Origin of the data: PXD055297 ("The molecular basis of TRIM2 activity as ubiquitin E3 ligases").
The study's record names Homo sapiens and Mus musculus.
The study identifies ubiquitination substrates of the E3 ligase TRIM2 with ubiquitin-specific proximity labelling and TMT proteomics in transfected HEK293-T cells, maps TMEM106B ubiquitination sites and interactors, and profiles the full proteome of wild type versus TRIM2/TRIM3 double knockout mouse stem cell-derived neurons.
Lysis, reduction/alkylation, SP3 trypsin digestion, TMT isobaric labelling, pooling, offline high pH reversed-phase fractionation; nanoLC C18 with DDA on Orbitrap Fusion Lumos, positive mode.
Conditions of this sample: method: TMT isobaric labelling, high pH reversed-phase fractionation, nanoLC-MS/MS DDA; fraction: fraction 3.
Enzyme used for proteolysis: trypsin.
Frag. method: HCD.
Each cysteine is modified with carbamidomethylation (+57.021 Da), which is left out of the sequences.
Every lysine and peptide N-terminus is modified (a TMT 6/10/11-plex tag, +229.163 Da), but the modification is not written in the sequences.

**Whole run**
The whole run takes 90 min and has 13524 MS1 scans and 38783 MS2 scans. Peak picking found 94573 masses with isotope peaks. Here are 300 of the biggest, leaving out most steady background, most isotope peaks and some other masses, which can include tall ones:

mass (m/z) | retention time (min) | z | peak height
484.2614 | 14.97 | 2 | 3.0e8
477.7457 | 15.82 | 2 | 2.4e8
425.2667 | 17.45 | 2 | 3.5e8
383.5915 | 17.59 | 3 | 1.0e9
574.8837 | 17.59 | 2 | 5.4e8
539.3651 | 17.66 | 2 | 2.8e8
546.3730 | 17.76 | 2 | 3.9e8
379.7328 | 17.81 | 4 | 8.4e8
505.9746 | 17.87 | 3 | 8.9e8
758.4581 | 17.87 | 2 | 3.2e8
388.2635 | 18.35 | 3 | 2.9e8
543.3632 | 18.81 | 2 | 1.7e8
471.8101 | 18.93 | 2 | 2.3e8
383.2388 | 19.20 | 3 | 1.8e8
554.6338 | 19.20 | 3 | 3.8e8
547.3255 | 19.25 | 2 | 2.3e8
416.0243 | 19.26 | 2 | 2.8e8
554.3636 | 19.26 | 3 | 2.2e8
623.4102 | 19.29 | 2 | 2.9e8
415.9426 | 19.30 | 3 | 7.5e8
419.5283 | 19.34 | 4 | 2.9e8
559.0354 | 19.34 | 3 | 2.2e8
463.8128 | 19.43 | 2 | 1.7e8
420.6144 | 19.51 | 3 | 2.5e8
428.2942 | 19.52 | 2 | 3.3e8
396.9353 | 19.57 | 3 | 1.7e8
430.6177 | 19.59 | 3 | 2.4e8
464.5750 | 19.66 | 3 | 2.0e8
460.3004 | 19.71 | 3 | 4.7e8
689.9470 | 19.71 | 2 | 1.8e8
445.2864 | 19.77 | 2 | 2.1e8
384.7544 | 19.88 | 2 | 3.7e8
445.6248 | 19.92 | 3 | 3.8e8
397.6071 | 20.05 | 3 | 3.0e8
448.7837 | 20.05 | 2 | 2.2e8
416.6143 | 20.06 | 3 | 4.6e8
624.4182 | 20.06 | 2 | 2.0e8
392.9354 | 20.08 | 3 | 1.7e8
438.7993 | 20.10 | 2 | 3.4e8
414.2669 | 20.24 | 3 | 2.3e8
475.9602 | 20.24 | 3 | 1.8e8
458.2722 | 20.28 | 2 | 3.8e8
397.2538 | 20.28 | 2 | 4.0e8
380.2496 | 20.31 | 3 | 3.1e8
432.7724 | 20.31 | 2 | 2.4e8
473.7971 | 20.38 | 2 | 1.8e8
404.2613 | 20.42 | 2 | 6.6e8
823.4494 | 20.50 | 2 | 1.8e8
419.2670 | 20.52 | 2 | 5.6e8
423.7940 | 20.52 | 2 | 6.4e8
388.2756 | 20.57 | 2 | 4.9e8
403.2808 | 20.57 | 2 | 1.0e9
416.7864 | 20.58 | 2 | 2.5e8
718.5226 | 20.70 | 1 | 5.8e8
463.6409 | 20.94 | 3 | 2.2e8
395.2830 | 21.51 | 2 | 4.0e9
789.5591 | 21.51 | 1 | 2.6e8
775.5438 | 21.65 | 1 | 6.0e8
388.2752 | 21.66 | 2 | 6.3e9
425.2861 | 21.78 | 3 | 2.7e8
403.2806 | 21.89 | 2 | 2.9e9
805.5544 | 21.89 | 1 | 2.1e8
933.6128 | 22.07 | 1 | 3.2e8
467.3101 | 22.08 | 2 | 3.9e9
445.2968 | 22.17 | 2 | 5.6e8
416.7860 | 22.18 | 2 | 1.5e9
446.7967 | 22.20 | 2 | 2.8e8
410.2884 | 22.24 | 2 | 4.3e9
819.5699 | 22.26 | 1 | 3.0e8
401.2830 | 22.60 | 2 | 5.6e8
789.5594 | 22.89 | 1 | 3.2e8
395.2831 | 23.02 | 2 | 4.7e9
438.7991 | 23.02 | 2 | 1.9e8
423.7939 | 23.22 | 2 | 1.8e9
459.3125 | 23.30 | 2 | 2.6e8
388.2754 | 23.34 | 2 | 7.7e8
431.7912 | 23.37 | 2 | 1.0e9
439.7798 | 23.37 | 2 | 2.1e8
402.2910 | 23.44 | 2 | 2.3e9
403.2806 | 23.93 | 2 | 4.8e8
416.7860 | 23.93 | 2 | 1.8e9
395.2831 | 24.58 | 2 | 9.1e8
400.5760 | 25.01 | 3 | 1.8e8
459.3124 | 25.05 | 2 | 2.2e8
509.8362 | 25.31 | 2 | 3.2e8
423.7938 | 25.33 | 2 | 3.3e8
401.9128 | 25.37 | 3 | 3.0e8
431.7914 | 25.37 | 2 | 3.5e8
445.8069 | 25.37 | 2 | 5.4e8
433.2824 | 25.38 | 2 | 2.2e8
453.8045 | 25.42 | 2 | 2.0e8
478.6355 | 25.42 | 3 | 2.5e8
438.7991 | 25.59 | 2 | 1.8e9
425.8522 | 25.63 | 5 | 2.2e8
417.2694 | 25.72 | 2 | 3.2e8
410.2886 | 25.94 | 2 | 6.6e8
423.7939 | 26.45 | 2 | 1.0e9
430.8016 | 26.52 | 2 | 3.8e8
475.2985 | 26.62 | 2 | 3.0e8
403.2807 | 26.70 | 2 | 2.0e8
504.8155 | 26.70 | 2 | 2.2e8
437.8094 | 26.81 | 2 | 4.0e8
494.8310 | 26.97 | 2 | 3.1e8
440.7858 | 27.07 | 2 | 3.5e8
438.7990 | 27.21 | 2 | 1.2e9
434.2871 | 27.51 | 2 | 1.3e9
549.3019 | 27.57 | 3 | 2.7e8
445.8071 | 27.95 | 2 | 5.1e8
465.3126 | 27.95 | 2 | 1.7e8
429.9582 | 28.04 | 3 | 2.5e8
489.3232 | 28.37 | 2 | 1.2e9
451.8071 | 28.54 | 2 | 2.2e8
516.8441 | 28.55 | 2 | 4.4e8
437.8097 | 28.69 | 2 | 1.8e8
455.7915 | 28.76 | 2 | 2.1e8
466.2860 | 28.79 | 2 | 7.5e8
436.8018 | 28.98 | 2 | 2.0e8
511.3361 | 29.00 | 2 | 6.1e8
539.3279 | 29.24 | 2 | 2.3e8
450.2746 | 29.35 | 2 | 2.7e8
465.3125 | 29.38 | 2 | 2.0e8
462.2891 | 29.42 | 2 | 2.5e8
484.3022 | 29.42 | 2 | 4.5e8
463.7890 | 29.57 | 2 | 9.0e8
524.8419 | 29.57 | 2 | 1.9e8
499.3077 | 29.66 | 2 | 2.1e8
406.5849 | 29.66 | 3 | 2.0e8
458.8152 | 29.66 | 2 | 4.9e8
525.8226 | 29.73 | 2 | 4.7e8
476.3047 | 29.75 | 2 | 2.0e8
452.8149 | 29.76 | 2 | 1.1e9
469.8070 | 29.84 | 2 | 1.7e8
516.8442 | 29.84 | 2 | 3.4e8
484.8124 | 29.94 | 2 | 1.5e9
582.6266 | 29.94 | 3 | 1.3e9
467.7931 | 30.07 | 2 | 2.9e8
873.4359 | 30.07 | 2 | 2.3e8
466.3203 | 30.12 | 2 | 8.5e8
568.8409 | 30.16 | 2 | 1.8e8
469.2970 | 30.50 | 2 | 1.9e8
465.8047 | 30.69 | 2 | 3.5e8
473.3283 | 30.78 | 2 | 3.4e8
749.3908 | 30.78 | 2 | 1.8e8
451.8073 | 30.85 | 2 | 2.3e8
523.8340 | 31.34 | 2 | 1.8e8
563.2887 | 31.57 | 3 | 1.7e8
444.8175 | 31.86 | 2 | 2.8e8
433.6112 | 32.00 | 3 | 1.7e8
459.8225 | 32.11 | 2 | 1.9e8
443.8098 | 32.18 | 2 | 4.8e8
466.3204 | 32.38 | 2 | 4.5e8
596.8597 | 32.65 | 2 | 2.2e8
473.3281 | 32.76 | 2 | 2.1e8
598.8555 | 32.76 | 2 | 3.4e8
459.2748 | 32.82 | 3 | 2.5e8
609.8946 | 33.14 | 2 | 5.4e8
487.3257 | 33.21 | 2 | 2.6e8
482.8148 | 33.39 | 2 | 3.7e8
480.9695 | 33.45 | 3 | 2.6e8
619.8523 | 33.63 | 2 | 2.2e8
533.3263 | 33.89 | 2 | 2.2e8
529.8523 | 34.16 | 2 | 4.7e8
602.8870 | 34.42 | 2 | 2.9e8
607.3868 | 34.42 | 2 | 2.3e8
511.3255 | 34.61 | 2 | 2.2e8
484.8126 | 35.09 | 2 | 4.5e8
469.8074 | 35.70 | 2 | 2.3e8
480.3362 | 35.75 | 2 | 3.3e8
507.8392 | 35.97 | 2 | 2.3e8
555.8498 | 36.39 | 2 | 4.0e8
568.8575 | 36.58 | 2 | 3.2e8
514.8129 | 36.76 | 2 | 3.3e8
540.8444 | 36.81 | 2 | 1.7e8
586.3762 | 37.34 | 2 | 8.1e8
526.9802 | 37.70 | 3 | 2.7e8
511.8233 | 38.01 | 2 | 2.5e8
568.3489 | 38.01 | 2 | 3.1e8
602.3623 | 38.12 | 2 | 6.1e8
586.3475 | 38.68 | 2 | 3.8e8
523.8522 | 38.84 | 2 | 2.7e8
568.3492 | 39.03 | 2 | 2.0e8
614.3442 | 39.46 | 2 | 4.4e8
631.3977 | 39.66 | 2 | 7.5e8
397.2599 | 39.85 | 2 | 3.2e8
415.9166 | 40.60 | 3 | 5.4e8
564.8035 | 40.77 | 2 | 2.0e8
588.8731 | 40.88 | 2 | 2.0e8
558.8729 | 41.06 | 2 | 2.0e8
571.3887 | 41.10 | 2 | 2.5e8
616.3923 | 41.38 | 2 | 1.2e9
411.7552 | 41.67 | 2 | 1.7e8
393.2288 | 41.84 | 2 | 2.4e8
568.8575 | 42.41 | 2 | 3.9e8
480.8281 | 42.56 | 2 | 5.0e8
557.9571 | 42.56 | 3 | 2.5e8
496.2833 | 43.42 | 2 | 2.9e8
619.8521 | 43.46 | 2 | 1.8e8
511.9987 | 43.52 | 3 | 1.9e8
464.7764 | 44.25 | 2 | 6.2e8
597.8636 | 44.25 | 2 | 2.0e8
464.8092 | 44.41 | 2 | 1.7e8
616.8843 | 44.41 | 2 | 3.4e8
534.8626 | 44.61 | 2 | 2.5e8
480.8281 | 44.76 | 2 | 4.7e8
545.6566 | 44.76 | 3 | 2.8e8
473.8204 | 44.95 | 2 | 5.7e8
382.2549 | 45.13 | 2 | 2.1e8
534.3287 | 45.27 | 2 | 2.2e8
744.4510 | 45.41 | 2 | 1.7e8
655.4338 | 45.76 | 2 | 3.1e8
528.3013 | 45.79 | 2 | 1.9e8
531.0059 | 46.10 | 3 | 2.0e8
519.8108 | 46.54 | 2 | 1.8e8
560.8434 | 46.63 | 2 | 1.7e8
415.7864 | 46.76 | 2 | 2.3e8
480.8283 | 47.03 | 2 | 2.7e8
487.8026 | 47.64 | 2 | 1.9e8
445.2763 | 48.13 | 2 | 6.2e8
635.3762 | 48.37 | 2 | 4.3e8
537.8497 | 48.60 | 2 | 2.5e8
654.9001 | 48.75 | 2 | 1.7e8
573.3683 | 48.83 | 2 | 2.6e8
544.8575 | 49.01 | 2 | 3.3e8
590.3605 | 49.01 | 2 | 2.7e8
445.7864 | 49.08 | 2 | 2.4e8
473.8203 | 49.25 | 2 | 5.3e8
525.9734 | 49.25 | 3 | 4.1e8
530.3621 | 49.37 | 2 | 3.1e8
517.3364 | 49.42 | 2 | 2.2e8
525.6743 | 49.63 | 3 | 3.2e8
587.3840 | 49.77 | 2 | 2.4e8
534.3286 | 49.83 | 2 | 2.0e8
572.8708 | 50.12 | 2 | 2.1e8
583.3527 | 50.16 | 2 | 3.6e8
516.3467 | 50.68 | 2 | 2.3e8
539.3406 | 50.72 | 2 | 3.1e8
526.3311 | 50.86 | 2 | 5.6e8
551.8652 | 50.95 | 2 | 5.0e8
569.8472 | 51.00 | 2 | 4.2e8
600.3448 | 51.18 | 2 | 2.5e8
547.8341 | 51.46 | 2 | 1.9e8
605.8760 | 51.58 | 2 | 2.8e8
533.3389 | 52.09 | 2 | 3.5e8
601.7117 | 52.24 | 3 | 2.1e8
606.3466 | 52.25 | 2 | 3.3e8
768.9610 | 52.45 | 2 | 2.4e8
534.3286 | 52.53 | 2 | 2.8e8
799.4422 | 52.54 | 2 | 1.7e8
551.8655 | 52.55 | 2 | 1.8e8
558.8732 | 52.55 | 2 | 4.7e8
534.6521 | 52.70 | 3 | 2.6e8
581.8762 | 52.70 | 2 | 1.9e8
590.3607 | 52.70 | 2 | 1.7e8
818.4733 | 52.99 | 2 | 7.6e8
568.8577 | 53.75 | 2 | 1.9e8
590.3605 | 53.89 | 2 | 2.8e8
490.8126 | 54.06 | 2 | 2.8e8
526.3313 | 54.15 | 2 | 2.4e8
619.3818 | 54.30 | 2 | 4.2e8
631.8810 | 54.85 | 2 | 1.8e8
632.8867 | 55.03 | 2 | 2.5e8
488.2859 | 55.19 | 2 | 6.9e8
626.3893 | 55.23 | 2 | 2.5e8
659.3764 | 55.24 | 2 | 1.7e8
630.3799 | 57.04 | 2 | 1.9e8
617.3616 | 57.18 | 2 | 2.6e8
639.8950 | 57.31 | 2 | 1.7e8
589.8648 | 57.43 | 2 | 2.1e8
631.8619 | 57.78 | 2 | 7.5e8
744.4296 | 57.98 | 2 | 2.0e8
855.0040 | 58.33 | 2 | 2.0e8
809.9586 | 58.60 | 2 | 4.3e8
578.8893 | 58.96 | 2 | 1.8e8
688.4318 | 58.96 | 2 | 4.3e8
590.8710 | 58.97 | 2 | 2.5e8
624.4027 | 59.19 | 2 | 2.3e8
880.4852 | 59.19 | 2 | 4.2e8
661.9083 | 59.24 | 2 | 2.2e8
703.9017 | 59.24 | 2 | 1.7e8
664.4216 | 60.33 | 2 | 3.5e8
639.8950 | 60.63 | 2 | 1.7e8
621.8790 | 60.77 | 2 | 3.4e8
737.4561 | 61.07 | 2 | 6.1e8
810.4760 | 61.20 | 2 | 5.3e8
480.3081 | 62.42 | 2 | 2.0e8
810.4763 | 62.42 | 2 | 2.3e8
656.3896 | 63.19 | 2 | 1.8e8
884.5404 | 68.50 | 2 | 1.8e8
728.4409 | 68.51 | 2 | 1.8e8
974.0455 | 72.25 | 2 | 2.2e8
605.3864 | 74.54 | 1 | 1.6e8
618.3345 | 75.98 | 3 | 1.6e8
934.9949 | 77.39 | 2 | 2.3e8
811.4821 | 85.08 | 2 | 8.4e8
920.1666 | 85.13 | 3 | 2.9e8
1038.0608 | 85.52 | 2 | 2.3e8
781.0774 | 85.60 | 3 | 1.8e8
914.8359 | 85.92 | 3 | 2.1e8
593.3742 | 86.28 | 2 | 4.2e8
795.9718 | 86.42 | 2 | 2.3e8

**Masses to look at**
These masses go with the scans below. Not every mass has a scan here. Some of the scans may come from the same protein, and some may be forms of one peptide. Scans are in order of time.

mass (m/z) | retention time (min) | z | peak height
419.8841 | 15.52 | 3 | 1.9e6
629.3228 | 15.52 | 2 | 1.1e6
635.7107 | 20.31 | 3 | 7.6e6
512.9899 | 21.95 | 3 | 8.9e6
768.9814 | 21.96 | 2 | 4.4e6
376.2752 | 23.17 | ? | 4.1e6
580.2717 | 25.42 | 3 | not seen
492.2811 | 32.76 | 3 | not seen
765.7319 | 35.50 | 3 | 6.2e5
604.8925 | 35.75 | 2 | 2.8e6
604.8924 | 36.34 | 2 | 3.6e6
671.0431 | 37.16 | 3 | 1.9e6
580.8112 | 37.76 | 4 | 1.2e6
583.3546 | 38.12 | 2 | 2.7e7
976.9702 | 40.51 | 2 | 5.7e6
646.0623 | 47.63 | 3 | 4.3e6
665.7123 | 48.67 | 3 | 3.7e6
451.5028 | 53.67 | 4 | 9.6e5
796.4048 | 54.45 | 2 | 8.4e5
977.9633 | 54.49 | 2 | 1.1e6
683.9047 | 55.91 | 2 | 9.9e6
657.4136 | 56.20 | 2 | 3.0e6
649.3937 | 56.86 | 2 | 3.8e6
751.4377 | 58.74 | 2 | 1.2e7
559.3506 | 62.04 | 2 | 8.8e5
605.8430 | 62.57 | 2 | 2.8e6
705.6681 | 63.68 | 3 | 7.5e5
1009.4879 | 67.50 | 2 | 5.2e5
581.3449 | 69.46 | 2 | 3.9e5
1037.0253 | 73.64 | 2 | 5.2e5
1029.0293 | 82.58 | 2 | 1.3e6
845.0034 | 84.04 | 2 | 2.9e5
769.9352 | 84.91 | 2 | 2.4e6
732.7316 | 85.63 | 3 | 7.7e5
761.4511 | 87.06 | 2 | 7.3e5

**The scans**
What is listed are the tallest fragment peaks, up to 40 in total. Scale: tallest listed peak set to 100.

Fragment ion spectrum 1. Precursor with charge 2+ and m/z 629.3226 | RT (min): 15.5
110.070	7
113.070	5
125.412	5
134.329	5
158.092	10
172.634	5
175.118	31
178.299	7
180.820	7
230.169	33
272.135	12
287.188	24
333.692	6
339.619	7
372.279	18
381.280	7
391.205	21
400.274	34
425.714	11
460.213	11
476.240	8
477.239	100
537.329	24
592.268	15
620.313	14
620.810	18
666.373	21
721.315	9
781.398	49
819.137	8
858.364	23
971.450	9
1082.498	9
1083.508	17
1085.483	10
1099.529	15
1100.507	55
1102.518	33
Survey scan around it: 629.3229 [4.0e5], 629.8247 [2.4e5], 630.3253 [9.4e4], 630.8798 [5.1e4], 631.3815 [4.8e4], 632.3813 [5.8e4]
Putative peptide: GIHEDSTNR
Reliability: high, 99%
Marked peaks: 477.239 (y4), 781.398 (b5), 400.274 (b2), 230.169 (whole tag), 175.118 (y1), 537.329 (b3), 287.188 (b1), 858.364 (y7), 391.205 (b5²⁺), 666.373 (b4), 620.810 (p-NH3²⁺), 372.279 (a2), 1083.508 (b8), 592.268 (y5), 620.313 (p-H2O²⁺), 272.135 (y2-NH3), 425.714 (b6-H2O²⁺), 460.213 (y4-NH3), 158.092 (y1-NH3), 971.450 (y8), 721.315 (y6), 476.240 (b7-H2O²⁺), 110.070 (imm(H)), 333.692 (b4²⁺)

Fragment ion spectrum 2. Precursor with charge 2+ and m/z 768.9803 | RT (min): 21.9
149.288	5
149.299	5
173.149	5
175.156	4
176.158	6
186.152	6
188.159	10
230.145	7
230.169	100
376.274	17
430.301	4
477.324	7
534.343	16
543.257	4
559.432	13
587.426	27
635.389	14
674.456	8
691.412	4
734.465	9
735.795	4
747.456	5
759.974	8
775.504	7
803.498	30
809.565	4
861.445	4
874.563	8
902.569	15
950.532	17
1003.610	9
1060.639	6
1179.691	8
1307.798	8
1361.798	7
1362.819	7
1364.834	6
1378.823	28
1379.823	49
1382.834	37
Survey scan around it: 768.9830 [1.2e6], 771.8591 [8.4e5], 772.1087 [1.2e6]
Putative peptide: KSEVTGTK
Reliability: high, 99%
Marked peaks: 230.169 (whole tag), 803.498 (b3), 587.426 (b1), 950.532 (y7), 376.274 (y1), 534.343 (y3), 902.569 (b4), 635.389 (y4), 559.432 (a1), 1003.610 (b5), 734.465 (y5), 759.974 (p-H2O²⁺), 674.456 (b2), 477.324 (y2), 775.504 (a3), 1060.639 (b6)

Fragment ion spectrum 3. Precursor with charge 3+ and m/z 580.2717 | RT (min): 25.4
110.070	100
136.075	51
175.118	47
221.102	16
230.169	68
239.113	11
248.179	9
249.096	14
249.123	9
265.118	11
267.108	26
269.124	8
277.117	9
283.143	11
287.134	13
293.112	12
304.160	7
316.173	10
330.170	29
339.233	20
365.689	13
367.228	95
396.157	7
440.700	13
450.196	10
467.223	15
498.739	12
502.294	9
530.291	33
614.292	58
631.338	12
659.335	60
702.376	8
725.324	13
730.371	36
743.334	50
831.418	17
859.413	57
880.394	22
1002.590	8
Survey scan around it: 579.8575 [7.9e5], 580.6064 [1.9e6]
Putative peptide: HYEAEHEFYER
Reliability: high, 99%
Marked peaks: 110.070 (imm(H)), 367.228 (b1), 230.169 (whole tag), 659.335 (b3), 614.292 (y4), 859.413 (b5), 136.075 (imm(Y)), 743.334 (y5), 175.118 (y1), 730.371 (b4), 530.291 (b2), 330.170 (b3²⁺), 267.108 (internal-EH), 880.394 (y6), 339.233 (a1), 831.418 (a5), 467.223 (y3), 249.096 (internal-EH-H2O), 287.134 (y2-NH3), 365.689 (b4²⁺), 440.700 (y6²⁺), 725.324 (y5-H2O), 631.338 (a3), 293.112 (internal-YE), 498.739 (b6²⁺), 239.113 (internal-EH-CO), 265.118 (internal-YE-CO), 450.196 (y3-NH3), 277.117 (internal-EF), 502.294 (a2), 249.123 (internal-EF-CO), 702.376 (a4), 304.160 (y2)

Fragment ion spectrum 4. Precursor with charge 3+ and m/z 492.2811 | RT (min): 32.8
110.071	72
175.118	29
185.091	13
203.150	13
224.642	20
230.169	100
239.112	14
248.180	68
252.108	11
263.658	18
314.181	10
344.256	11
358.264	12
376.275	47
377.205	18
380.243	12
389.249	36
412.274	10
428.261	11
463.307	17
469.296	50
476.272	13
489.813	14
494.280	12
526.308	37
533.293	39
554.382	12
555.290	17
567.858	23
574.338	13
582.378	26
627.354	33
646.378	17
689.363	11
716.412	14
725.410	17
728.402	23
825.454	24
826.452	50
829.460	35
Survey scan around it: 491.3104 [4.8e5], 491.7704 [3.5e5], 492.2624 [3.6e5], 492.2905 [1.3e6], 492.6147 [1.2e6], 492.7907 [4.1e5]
Putative peptide: M(ox)VGLTTTHTLR
Reliability: high, 99%
Marked peaks: 230.169 (whole tag), 110.071 (imm(H)), 469.296 (b3-CH4SO), 533.293 (b3), 526.308 (y4), 389.249 (y3), 627.354 (y5), 175.118 (y1), 582.378 (b4-CH4SO), 728.402 (y6), 377.205 (b1), 263.658 (y4²⁺), 646.378 (b4), 476.272 (b2), 314.181 (y5²⁺), 412.274 (b2-CH4SO)

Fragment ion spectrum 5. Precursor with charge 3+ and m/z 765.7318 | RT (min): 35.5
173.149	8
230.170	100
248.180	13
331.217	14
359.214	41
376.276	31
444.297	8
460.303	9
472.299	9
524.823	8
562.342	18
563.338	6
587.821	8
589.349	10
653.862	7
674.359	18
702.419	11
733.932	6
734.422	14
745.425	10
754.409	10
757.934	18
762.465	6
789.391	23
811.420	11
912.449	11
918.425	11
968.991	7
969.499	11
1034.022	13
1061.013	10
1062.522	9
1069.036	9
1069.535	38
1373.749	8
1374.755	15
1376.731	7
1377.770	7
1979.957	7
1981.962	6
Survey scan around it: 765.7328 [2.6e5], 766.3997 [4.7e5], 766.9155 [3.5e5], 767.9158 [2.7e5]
Putative peptide: EISDDEAEEEKGEK
Reliability: high, 99%
Marked peaks: 230.170 (whole tag), 359.214 (b1), 376.276 (y1), 789.391 (b5), 562.342 (y3), 674.359 (b4), 331.217 (a1), 969.499 (y13²⁺ isotope), 918.425 (b6), 811.420 (y10²⁺), 912.449 (y12²⁺), 589.349 (y6²⁺), 460.303 (y4²⁺), 472.299 (b2), 524.823 (y5²⁺), 444.297 (a2), 653.862 (y7²⁺), 1377.770 (y8), 968.991 (y13²⁺)

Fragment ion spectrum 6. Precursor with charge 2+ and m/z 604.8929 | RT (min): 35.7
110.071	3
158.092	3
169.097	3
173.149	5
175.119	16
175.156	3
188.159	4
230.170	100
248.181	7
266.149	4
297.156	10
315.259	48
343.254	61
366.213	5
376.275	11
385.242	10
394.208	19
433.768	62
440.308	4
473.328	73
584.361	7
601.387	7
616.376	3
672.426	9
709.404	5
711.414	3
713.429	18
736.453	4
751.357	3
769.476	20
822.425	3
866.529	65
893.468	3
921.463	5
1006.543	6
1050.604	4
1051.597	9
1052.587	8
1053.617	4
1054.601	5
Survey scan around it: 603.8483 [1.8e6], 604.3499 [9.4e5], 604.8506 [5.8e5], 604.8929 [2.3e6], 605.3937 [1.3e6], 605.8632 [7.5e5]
Putative peptide: LPPAQPK
Reliability: high, 99%
Marked peaks: 230.170 (whole tag), 473.328 (y2), 866.529 (y6), 433.768 (y6²⁺), 343.254 (b1), 315.259 (a1), 769.476 (y5), 394.208 (internal-PPAQ), 376.275 (y1), 297.156 (internal-PAQ), 385.242 (y5²⁺), 672.426 (y4), 601.387 (y3), 584.361 (y3-NH3), 736.453 (b5), 266.149 (internal-PPA), 440.308 (b2), 169.097 (internal-PA)

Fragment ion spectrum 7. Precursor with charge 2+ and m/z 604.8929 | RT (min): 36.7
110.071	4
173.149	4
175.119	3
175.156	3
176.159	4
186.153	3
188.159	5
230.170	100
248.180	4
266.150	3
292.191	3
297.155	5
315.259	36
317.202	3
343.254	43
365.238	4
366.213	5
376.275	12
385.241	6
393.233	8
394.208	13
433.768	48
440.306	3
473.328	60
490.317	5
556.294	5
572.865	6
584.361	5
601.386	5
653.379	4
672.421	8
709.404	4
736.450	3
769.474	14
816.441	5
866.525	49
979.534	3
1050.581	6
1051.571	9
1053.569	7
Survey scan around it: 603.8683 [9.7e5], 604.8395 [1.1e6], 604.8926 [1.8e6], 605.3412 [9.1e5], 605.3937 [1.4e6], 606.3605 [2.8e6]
Same precursor as scan 6. Recurring here: scan 6's y1, y2, y3, y4, y5, y5²⁺, y6 and y6²⁺.
Putative peptide: LPPAQPK
Reliability: high, 99%
Marked peaks: 230.170 (whole tag), 473.328 (y2), 866.525 (y6), 433.768 (y6²⁺), 343.254 (b1), 315.259 (a1), 769.474 (y5), 394.208 (internal-PPAQ), 376.275 (y1), 672.421 (y4), 385.241 (y5²⁺), 297.155 (internal-PAQ), 601.386 (y3), 584.361 (y3-NH3), 736.450 (b5), 440.306 (b2), 266.150 (internal-PPA)

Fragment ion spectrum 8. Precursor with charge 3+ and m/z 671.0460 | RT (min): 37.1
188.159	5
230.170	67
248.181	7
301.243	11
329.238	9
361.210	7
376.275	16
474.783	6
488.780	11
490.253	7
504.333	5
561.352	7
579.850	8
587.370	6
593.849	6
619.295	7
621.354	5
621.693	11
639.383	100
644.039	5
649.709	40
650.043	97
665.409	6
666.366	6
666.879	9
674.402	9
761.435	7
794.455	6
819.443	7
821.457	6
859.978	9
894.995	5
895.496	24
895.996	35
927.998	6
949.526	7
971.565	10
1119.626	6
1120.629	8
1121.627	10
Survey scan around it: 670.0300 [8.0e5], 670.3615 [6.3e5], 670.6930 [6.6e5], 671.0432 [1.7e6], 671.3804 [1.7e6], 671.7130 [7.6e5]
Putative peptide: MEEKPLSSM(ox)QK
Reliability: fairly high, 90%
Marked peaks: 230.170 (whole tag), 649.709 (p-CH4SO³⁺), 376.275 (y1), 488.780 (b4²⁺), 971.565 (y7-CH4SO), 674.402 (y4-CH4SO), 619.295 (b3), 761.435 (y9²⁺), 490.253 (b2), 361.210 (b1), 587.370 (y3-CH4SO), 593.849 (b6²⁺), 504.333 (y2)

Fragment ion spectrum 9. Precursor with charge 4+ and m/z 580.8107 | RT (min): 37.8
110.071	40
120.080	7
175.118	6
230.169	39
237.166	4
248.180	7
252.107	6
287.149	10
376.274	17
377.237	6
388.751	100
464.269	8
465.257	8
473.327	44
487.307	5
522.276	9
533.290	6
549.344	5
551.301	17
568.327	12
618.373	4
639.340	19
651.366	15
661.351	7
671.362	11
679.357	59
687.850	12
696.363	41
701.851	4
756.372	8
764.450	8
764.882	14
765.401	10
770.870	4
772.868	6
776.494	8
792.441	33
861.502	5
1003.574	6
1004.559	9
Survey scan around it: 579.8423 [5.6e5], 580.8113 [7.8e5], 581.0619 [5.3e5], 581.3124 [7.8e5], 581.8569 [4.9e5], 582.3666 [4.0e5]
Putative peptide: FSSQIHNNGQSDFRPK
Reliability: high, 99%
Marked peaks: 388.751 (y4²⁺), 679.357 (b4), 473.327 (y2), 696.363 (y10²⁺), 110.071 (imm(H)), 230.169 (whole tag), 792.441 (b5), 639.340 (y9²⁺), 551.301 (b3), 376.274 (y1), 651.366 (a4), 687.850 (y10-NH3²⁺), 522.276 (b7²⁺), 464.269 (b2), 776.494 (y4), 465.257 (b6²⁺), 756.372 (y11-NH3²⁺), 764.450 (a5), 661.351 (b4-H2O), 120.080 (imm(F)), 772.868 (b12²⁺), 377.237 (b1), 252.107 (internal-HN), 533.290 (b3-H2O), 237.166 (y2²⁺)

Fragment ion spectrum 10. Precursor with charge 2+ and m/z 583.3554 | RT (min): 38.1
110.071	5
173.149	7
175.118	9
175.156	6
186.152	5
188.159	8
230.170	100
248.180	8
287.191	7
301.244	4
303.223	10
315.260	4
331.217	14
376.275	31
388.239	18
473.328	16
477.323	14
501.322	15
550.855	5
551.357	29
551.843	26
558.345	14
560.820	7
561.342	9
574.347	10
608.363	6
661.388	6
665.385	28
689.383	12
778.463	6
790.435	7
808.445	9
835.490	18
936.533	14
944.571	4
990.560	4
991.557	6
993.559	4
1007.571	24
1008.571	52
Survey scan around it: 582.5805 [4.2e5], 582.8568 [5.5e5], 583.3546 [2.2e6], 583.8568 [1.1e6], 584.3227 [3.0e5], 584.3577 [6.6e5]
Putative peptide: TGIGMTK
Reliability: high, 99%
Marked peaks: 230.170 (whole tag), 376.275 (y1), 665.385 (y4), 388.239 (b2), 835.490 (y6), 473.328 (a3), 501.322 (b3), 331.217 (b1), 558.345 (b4), 477.323 (y2), 689.383 (b5), 303.223 (a1), 574.347 (p-H2O²⁺), 790.435 (b6), 661.388 (a5), 778.463 (y5), 608.363 (y3)

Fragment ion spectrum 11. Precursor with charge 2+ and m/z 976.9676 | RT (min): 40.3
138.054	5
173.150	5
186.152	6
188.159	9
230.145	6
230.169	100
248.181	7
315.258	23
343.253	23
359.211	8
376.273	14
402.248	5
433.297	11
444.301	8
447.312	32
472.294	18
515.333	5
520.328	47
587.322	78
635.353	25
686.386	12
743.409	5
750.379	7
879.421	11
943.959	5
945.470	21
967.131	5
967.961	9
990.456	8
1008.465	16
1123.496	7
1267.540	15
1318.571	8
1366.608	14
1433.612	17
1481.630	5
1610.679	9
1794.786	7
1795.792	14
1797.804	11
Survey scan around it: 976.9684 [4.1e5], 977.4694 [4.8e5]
Putative peptide: IEDVGSDEEDDSGK
Reliability: high, 99%
Marked peaks: 230.169 (whole tag), 587.322 (b3), 520.328 (y3), 635.353 (y4), 315.258 (a1), 343.253 (b1), 945.470 (b7), 472.294 (b2), 1433.612 (b11), 1008.465 (y7), 1267.540 (y10), 1366.608 (y11), 376.273 (y1), 686.386 (b4), 433.297 (y2), 879.421 (y6), 967.961 (p-H2O²⁺), 1610.679 (y13), 1318.571 (b10), 444.301 (a2), 990.456 (y7-H2O), 1123.496 (y8), 750.379 (y5), 1481.630 (y12), 743.409 (b5)

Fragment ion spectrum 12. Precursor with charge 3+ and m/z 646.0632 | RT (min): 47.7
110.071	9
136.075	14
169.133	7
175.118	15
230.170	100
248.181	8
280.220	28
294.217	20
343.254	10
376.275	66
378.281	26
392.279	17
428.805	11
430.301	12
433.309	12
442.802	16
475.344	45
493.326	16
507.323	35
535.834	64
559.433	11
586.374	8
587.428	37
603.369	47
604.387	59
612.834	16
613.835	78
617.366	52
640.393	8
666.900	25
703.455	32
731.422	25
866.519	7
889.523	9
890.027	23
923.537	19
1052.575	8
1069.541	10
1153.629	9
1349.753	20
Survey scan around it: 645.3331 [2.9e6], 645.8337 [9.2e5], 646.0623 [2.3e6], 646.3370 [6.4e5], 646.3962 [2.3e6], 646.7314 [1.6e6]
Putative peptide: KPVTEGYVEVK
Reliability: high, 99%
Marked peaks: 230.170 (whole tag), 376.275 (y1), 535.834 (b6²⁺), 604.387 (y3), 617.366 (b7²⁺), 475.344 (y2), 587.428 (b1), 507.323 (b5²⁺), 703.455 (y4), 666.900 (b8²⁺), 731.422 (b9²⁺), 1349.753 (y10), 294.217 (b1²⁺), 923.537 (y6), 392.279 (b3²⁺), 442.802 (b4²⁺), 136.075 (imm(Y)), 559.433 (a1), 1153.629 (y8), 1052.575 (y7), 640.393 (p-NH3³⁺), 586.374 (y3-H2O), 866.519 (y5)

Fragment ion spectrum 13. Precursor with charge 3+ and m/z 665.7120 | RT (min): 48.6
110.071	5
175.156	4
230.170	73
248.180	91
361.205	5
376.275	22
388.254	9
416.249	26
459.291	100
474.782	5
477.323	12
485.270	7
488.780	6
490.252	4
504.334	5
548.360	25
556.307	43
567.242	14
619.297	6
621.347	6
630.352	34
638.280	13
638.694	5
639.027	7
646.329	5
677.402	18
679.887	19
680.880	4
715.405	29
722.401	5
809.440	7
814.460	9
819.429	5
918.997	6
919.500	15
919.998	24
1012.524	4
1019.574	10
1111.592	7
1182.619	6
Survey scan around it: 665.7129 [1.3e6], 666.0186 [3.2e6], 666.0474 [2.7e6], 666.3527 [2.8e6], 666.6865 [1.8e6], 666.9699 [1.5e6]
Against scan 8, the neutral mass is about 16.00 Da lighter. Recurring here: that scan's b2, b3, b4²⁺, y1 and y2.
Putative peptide: MEEKPLSSMQK
Reliability: fairly high, 90%
Marked peaks: 230.170 (whole tag), 376.275 (y1), 1019.574 (y7), 809.440 (y5), 488.780 (b4²⁺), 619.297 (b3), 504.334 (y2), 722.401 (y4), 490.252 (b2), 680.880 (b8²⁺)

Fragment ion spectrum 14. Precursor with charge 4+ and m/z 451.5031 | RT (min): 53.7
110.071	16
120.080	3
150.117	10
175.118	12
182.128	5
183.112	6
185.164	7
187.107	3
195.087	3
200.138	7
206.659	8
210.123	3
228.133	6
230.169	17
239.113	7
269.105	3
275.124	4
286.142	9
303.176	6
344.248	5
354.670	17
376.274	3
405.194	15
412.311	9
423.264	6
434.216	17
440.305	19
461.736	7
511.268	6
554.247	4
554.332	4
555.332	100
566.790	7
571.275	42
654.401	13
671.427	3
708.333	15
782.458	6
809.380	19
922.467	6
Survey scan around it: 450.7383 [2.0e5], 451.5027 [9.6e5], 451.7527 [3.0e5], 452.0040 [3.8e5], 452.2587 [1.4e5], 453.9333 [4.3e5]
Putative peptide: PIDVQVITHHMQR
Reliability: high, 99%
Marked peaks: 555.332 (b3), 571.275 (y4), 440.305 (b2), 809.380 (y6), 230.169 (whole tag), 354.670 (y5²⁺), 434.216 (y3), 110.071 (imm(H)), 708.333 (y5), 405.194 (y6²⁺), 654.401 (b4), 175.118 (y1), 286.142 (y4²⁺), 412.311 (a2), 566.790 (y9-NH3²⁺), 461.736 (y7²⁺), 239.113 (internal-TH), 200.138 (internal-VQ-CO), 922.467 (y7), 303.176 (y2), 511.268 (y8²⁺), 228.133 (internal-VQ), 782.458 (b5), 554.247 (y4-NH3), 275.124 (internal-HH), 269.105 (internal-HM)

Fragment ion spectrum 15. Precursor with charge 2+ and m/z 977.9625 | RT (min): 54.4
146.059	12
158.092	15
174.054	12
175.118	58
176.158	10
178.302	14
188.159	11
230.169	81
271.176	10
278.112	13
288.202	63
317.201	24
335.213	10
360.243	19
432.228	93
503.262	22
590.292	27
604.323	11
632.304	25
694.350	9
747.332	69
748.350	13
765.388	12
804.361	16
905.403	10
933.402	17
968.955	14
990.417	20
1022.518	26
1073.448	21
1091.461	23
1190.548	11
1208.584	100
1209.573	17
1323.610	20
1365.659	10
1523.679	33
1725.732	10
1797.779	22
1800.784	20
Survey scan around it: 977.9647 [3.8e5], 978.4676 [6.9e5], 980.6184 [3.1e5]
Putative peptide: no peptide assigned

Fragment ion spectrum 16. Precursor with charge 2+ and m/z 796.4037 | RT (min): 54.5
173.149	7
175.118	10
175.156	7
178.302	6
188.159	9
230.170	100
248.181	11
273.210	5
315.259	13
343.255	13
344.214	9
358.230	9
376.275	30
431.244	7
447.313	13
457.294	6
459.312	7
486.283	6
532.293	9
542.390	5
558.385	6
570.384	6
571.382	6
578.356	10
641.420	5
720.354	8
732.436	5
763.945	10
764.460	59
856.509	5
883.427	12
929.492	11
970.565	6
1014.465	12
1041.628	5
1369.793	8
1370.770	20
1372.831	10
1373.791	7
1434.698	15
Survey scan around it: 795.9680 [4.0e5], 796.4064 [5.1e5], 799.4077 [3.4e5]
Putative peptide: NSTMGYMMAK
Reliability: high, 99%
Marked peaks: 230.170 (whole tag), 376.275 (y1), 447.313 (y2), 1014.465 (b7), 883.427 (b6), 929.492 (y6), 578.356 (y3), 344.214 (b1), 532.293 (b3), 720.354 (b5), 431.244 (b2)

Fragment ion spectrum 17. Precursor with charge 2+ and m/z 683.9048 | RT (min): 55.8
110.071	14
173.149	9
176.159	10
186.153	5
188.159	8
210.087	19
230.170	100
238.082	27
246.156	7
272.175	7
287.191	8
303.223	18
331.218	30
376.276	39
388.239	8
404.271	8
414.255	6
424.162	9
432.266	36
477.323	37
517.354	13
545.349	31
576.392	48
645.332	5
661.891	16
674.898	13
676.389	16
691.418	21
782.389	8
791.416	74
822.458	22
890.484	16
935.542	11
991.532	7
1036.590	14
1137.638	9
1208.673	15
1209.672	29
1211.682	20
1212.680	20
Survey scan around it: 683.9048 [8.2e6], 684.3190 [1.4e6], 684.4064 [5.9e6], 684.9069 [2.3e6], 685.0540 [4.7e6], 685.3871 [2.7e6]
Putative peptide: TTLMDVTK
Reliability: high, 99%
Marked peaks: 230.170 (whole tag), 791.416 (b5), 576.392 (y3), 376.276 (y1), 477.323 (y2), 432.266 (b2), 545.349 (b3), 331.218 (b1), 822.458 (y5), 691.418 (y4), 303.223 (a1), 676.389 (b4), 890.484 (b6), 1036.590 (y7), 674.898 (p-H2O²⁺), 517.354 (a3), 935.542 (y6), 404.271 (a2), 991.532 (b7), 414.255 (b2-H2O)

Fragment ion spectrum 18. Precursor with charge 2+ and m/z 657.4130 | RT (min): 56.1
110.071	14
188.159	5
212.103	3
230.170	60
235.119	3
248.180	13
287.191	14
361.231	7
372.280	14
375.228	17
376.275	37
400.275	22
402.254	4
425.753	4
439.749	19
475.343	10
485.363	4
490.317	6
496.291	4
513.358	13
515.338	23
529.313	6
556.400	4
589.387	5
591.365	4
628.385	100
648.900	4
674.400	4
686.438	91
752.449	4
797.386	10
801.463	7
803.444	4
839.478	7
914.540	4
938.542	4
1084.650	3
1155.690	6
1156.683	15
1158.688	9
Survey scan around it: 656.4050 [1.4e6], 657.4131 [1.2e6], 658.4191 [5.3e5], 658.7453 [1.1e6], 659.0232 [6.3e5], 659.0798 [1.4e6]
Putative peptide: GLLDPNVK
Reliability: high, 99%
Marked peaks: 628.385 (b4), 686.438 (y4), 230.170 (whole tag), 376.275 (y1), 400.275 (b2), 287.191 (b1), 372.280 (a2), 513.358 (b3), 475.343 (y2), 839.478 (b6), 801.463 (y5), 589.387 (y3), 938.542 (b7), 648.900 (p-NH3²⁺), 485.363 (a3), 914.540 (y6), 212.103 (internal-PN)

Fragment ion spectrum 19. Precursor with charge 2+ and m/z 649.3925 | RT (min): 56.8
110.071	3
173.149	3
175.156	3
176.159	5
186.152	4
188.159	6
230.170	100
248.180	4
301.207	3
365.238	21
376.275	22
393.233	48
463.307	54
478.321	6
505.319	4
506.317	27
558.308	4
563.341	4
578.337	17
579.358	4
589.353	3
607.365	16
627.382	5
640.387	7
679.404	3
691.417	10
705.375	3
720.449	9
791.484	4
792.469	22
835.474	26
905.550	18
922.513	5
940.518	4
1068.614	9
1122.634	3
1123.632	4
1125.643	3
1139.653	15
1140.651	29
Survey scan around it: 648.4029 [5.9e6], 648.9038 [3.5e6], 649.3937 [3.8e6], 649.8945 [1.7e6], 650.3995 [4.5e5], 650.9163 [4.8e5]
Putative peptide: YLTLDSK
Reliability: high, 99%
Marked peaks: 230.170 (whole tag), 463.307 (y2), 393.233 (b1), 506.317 (b2), 835.474 (b5), 376.275 (y1), 792.469 (y5), 365.238 (a1), 905.550 (y6), 578.337 (y3), 607.365 (b3), 691.417 (y4), 720.449 (b4), 640.387 (p-H2O²⁺), 478.321 (a2), 922.513 (b6), 589.353 (b3-H2O)

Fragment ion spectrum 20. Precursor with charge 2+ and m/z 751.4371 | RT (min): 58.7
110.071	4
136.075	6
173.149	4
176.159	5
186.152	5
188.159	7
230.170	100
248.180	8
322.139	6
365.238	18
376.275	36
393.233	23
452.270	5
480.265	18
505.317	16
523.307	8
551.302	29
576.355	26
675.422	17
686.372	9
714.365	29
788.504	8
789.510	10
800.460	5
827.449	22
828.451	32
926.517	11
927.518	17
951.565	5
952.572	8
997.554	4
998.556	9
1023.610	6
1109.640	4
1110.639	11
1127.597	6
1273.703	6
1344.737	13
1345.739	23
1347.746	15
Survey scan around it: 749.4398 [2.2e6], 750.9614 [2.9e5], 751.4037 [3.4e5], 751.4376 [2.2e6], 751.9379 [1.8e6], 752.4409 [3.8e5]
Putative peptide: YSAYLVAEK
Reliability: high, 99%
Marked peaks: 230.170 (whole tag), 376.275 (y1), 714.365 (b4), 551.302 (b3), 576.355 (y3), 393.233 (b1), 827.449 (b5), 365.238 (a1), 480.265 (b2), 675.422 (y4), 505.317 (y2), 926.517 (b6), 686.372 (a4), 523.307 (a3), 788.504 (y5), 322.139 (internal-SAY), 136.075 (imm(Y)), 452.270 (a2), 951.565 (y6), 997.554 (b7), 1109.640 (y8)

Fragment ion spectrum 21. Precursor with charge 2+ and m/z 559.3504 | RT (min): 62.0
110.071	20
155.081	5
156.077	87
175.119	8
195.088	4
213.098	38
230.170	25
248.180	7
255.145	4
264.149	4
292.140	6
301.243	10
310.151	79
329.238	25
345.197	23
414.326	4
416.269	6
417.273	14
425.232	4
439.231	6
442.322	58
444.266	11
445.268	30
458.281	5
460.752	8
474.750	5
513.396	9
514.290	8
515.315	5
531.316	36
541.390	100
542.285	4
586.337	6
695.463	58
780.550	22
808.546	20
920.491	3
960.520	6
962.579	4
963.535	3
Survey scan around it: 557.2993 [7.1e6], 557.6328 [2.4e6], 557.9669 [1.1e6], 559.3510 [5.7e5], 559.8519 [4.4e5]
Putative peptide: VLVPGIPGH
Reliability: high, 99%
Marked peaks: 541.390 (b3), 156.077 (y1), 310.151 (y3), 442.322 (b2), 695.463 (b5), 213.098 (y2), 230.170 (whole tag), 329.238 (b1), 780.550 (a6), 110.071 (imm(H)), 808.546 (b6), 301.243 (a1), 513.396 (a3), 292.140 (y3-H2O), 155.081 (internal-PG), 414.326 (a2), 195.088 (y2-H2O)

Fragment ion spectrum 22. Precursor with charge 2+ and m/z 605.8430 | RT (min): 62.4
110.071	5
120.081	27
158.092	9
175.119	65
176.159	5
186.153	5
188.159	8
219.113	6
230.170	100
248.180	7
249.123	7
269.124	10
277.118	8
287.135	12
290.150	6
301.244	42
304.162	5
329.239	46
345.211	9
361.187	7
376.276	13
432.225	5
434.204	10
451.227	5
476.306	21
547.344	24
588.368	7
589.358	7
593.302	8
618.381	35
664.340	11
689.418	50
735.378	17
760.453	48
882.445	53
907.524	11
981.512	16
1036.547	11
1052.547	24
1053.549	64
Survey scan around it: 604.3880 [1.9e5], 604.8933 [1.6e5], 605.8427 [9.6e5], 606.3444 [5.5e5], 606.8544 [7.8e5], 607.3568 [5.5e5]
Putative peptide: VFAAAAFER
Reliability: high, 99%
Marked peaks: 230.170 (whole tag), 175.119 (y1), 882.445 (y8), 689.418 (b5), 760.453 (b6), 329.239 (b1), 301.244 (a1), 618.381 (b4), 120.081 (imm(F)), 547.344 (b3), 476.306 (b2), 735.378 (y7), 287.135 (y2-NH3), 664.340 (y6), 907.524 (b7), 434.204 (y3-NH3), 158.092 (y1-NH3), 277.118 (internal-FE), 593.302 (y5), 361.187 (internal-FAAA), 249.123 (internal-FE-CO), 290.150 (internal-FAA), 219.113 (internal-FA), 304.162 (y2), 451.227 (y3)

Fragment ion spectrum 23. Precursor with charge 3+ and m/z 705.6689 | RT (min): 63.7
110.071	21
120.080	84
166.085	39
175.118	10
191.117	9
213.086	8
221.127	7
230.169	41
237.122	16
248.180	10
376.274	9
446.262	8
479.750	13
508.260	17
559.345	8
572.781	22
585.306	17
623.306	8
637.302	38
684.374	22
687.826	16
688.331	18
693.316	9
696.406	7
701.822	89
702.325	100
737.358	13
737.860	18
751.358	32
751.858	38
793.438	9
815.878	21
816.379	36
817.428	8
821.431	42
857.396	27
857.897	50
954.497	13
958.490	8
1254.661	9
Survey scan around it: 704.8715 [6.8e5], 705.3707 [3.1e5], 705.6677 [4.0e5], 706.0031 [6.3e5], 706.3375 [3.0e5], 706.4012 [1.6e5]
Putative peptide: PEEVHHGEEEVETFAF
Reliability: high, 99%
Marked peaks: 702.325 (b10²⁺ isotope), 701.822 (b10²⁺), 120.080 (imm(F)), 857.897 (b13-H2O²⁺ isotope), 821.431 (b5), 230.169 (whole tag), 166.085 (y1), 751.858 (b11²⁺ isotope), 637.302 (b9²⁺), 816.379 (b12²⁺ isotope), 751.358 (b11²⁺), 857.396 (b13-H2O²⁺), 572.781 (b8²⁺), 684.374 (b4), 815.878 (b12²⁺), 110.071 (imm(H)), 585.306 (b3), 508.260 (b7²⁺), 237.122 (y2), 479.750 (b6²⁺), 793.438 (a5), 958.490 (b6)

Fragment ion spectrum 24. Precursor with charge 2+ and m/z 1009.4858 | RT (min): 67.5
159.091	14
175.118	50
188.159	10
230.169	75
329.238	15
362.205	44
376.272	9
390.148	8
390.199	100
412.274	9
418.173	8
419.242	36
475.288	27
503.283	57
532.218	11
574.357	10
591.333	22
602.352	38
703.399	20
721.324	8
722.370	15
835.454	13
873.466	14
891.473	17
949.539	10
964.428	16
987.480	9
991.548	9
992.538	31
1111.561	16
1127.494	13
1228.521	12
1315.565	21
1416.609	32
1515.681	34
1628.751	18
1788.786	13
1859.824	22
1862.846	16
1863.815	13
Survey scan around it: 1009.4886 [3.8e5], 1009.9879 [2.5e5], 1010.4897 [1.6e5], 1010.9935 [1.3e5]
Putative peptide: CIVTSTYGWTANMER
Reliability: high, 99%
Marked peaks: 390.199 (b1), 230.169 (whole tag), 503.283 (b2), 175.118 (y1), 362.205 (a1), 602.352 (b3), 1515.681 (y13), 1416.609 (y12), 475.288 (a2), 1315.565 (y11), 703.399 (b4), 1628.751 (y14), 891.473 (b6), 1111.561 (b8), 964.428 (y8), 873.466 (b6-H2O), 159.091 (imm(W)), 1127.494 (y9), 1228.521 (y10), 532.218 (y4-NH3), 574.357 (a3), 418.173 (y3-NH3), 721.324 (y6)

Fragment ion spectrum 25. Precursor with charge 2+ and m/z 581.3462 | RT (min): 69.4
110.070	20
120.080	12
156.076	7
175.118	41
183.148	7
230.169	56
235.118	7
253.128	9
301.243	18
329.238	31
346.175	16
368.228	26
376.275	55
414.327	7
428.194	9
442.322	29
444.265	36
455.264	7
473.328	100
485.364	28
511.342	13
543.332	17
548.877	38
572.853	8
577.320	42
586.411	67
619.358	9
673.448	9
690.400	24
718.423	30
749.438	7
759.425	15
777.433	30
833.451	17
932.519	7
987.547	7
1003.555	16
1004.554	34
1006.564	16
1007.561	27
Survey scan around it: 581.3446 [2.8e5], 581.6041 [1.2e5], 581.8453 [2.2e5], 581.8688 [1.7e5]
Putative peptide: VDVFSPLR
Reliability: high, 99%
Marked peaks: 230.169 (whole tag), 175.118 (y1), 444.265 (b2), 329.238 (b1), 718.423 (y6), 777.433 (b5), 368.228 (y3-NH3), 690.400 (b4), 301.243 (a1), 543.332 (b3), 833.451 (y7), 759.425 (b5-H2O), 120.080 (imm(F)), 619.358 (y5), 749.438 (a5), 455.264 (y4-NH3)

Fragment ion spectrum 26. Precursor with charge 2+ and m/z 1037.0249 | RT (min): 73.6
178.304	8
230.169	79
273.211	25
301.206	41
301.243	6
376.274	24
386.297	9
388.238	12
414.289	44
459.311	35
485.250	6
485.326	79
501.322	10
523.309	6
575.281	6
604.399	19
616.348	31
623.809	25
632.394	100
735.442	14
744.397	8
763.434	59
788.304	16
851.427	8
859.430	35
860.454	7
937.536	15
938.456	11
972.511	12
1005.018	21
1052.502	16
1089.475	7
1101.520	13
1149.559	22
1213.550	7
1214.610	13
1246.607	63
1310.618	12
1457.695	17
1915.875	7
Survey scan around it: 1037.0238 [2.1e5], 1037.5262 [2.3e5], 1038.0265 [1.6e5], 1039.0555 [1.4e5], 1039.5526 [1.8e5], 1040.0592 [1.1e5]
Putative peptide: ALAFMPPGYEEDM(ox)K
Reliability: high, 98%
Marked peaks: 632.394 (b4), 230.169 (whole tag), 485.326 (b3), 1246.607 (y9-CH4SO), 763.434 (b5), 414.289 (b2), 301.206 (b1), 459.311 (y2-CH4SO), 273.211 (a1), 376.274 (y1), 1149.559 (y8-CH4SO), 1005.018 (p-CH4SO²⁺), 604.399 (a4), 1052.502 (y7-CH4SO), 735.442 (a5), 1310.618 (y9), 386.297 (a2), 1213.550 (y8), 523.309 (y2)

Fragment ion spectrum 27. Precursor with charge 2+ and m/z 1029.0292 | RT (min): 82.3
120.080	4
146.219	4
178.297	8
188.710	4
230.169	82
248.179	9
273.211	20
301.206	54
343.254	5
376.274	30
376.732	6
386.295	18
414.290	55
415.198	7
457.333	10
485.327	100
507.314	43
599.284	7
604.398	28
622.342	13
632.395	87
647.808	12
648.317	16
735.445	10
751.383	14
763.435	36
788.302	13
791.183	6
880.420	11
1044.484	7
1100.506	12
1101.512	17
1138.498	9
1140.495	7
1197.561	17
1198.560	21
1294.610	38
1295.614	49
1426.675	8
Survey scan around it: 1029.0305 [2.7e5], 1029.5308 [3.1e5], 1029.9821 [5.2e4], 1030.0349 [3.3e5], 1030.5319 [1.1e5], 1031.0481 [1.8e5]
Relative to scan 26, the neutral mass is about 15.99 Da lighter. Recurring here: scan 26's b1, b2, b3, b4, b5 and y1. Moved by the same mass: scan 26's y2 to 507.314, y8 to 1197.561, y9 to 1294.610.
Putative peptide: ALAFMPPGYEEDMK
Reliability: high, 99%
Marked peaks: 485.327 (b3), 632.395 (b4), 230.169 (whole tag), 414.290 (b2), 301.206 (b1), 1295.614 (y9 isotope), 507.314 (y2), 1294.610 (y9), 763.435 (b5), 376.274 (y1), 604.398 (a4), 1198.560 (y8 isotope), 273.211 (a1), 386.295 (a2), 1197.561 (y8), 751.383 (y4), 622.342 (y3), 647.808 (y9²⁺), 1100.506 (y7), 880.420 (y5), 457.333 (a3), 599.284 (y8²⁺), 415.198 (internal-PPGY), 120.080 (imm(F))

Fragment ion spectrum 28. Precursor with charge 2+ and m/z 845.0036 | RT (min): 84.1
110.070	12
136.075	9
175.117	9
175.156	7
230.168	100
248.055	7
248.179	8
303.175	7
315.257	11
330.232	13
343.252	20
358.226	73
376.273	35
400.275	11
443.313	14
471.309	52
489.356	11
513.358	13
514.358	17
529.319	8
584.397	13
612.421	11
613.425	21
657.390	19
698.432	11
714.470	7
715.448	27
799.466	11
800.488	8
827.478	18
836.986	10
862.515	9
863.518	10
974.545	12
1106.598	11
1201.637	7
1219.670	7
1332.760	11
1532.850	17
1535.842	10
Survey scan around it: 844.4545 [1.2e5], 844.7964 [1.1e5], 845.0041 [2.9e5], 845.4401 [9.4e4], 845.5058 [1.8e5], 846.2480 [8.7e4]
Putative peptide: no peptide assigned

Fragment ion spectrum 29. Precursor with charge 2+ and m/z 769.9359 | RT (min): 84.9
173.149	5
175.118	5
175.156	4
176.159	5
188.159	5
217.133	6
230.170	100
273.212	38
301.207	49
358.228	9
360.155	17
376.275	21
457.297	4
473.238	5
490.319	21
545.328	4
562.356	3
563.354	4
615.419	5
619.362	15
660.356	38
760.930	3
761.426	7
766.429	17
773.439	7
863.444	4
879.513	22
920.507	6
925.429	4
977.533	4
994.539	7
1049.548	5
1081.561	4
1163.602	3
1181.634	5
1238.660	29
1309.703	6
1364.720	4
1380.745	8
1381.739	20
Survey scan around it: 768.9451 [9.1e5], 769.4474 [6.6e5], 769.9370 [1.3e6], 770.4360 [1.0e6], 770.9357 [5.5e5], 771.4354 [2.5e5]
Putative peptide: APFDLFENK
Reliability: high, 99%
Marked peaks: 230.170 (whole tag), 301.207 (b1), 660.356 (b4), 273.212 (a1), 1238.660 (y8), 879.513 (y5), 376.275 (y1), 490.319 (y2), 766.429 (y4), 360.155 (internal-PFD), 619.362 (y3), 773.439 (b5), 994.539 (y6), 761.426 (p-NH3²⁺), 920.507 (b6), 1049.548 (b7), 473.238 (internal-PFDL), 545.328 (b3), 760.930 (p-H2O²⁺), 1163.602 (b8)

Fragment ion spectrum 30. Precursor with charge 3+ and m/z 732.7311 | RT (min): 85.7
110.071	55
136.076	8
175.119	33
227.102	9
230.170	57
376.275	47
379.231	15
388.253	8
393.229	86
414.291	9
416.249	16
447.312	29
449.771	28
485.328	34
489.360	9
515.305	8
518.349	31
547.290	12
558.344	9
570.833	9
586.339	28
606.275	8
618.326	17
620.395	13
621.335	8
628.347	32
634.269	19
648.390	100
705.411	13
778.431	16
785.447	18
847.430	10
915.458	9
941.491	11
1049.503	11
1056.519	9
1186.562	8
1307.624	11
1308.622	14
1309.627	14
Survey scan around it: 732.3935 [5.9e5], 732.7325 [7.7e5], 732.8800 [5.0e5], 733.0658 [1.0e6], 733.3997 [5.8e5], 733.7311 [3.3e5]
Putative peptide: AIAYHLLEDYEMAAK
Reliability: high, 99%
Marked peaks: 648.390 (b4), 393.229 (b5²⁺), 230.170 (whole tag), 110.071 (imm(H)), 376.275 (y1), 485.328 (b3), 628.347 (b9²⁺), 518.349 (y3), 447.312 (y2), 449.771 (b6²⁺), 785.447 (b5), 778.431 (y5), 620.395 (a4), 941.491 (y6), 847.430 (y12-H2O²⁺), 414.291 (b2), 570.833 (b8²⁺), 1056.519 (y7), 136.076 (imm(Y))

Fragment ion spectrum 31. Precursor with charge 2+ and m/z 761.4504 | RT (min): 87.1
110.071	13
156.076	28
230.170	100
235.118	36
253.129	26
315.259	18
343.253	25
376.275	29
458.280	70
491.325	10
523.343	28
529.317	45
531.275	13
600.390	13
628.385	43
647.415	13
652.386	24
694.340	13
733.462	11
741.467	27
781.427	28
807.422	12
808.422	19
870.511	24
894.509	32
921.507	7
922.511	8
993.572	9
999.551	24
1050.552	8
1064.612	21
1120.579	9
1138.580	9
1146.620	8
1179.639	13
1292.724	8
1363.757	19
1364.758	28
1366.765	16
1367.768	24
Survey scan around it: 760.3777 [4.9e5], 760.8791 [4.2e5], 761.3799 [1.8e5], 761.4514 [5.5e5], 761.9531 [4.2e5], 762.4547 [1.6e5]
Putative peptide: LDAVLEEFK
Reliability: high, 99%
Marked peaks: 230.170 (whole tag), 458.280 (b2), 529.317 (b3), 628.385 (b4), 894.509 (y5), 376.275 (y1), 781.427 (y4), 523.343 (y2), 741.467 (b5), 343.253 (b1), 870.511 (b6), 999.551 (b7), 652.386 (y3), 1064.612 (y7), 315.259 (a1), 600.390 (a4), 1179.639 (y8), 993.572 (y6), 1146.620 (b8)

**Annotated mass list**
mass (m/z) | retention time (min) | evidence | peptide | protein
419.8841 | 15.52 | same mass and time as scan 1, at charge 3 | GIHEDSTNR | Hsp90ab1
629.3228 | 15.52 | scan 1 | GIHEDSTNR | Hsp90ab1
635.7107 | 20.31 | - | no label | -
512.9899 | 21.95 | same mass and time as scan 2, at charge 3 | KSEVTGTK | Wdr43
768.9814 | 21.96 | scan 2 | KSEVTGTK | Wdr43
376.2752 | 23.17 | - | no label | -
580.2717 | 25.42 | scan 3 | HYEAEHEFYER | Epm2aip1
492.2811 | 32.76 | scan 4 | M(ox)VGLTTTHTLR | Epm2aip1
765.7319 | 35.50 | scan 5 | EISDDEAEEEKGEK | Hsp90ab1 (or a close relative)
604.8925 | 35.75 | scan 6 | LPPAQPK | Wdr43
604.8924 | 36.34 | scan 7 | LPPAQPK | Wdr43
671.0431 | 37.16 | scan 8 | MEEKPLSSM(ox)QK | Golim4
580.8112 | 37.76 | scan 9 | FSSQIHNNGQSDFRPK | Loxl2
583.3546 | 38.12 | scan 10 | TGIGMTK | Hsp90ab1 (or a close relative)
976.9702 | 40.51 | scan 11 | IEDVGSDEEDDSGK | Hsp90ab1 (or a close relative)
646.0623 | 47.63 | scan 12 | KPVTEGYVEVK | Loxl2
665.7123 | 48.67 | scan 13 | MEEKPLSSMQK | Golim4
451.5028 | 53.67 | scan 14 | PIDVQVITHHMQR | Actr3
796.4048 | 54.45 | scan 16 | NSTMGYMMAK | Hsp90ab1 (or a close relative)
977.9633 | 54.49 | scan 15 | no label | -
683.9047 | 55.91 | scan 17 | TTLMDVTK | Asah1
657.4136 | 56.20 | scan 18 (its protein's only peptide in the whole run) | GLLDPNVK | Eri3 (rests on one peptide)
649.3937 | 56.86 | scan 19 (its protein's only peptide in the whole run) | YLTLDSK | Gemin4 (rests on one peptide)
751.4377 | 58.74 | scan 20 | YSAYLVAEK | Hsp90ab1 (or a close relative)
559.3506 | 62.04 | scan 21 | VLVPGIPGH | Wdr43
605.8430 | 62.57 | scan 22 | VFAAAAFER | Epm2aip1
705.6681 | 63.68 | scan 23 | PEEVHHGEEEVETFAF | Hsp90ab1 (or a close relative)
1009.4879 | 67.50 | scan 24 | CIVTSTYGWTANMER | Hsp90ab1 (or a close relative)
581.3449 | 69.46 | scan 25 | VDVFSPLR | Cnnm3
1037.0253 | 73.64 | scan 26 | ALAFMPPGYEEDM(ox)K | Naa15
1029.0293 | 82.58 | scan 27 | ALAFMPPGYEEDMK | Naa15
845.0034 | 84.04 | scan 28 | no label | -
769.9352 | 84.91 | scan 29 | APFDLFENK | Hsp90ab1 (or a close relative)
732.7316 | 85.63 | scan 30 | AIAYHLLEDYEMAAK | Naa15
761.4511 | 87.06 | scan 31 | LDAVLEEFK | Cnnm3

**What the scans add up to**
- Scans 1, 5, 10, 11, 16, 20, 23, 24 and 29: 9 peptides of Heat shock protein HSP 90-beta (Hsp90ab1, P11499). These scans cover residues 2-17, 89-95, 134-142, 224-237, 250-263, 339-347, 440-448, 590-604 and 614-623 of its 724 residues. 8 of the peptides could also come from a close relative.
- Scans 2, 6, 7 and 21: 3 peptides of WD repeat-containing protein 43 (Wdr43, Q6ZQL4). These scans cover residues 84-91, 402-410 and 416-422 of its 677 residues.
- Scans 3, 4 and 22: 3 peptides of EPM2A-interacting protein 1 (Epm2aip1, Q8VEH5). These scans cover residues 57-67, 242-252 and 404-412 of its 606 residues.
- Scans 9 and 12: 2 peptides of Lysyl oxidase homolog 2 (Loxl2, P58022). These scans cover residues 202-212 and 601-616 of its 776 residues.
- Scans 25 and 31: 2 peptides of Metal transporter CNNM3 (Cnnm3, Q32NY4). These scans cover residues 405-413 and 514-521 of its 713 residues.
- Scans 26, 27 and 30: 2 peptides of N-alpha-acetyltransferase 15, NatA auxiliary subunit (Naa15, Q80UM3). These scans cover residues 155-169 and 834-847 of its 865 residues.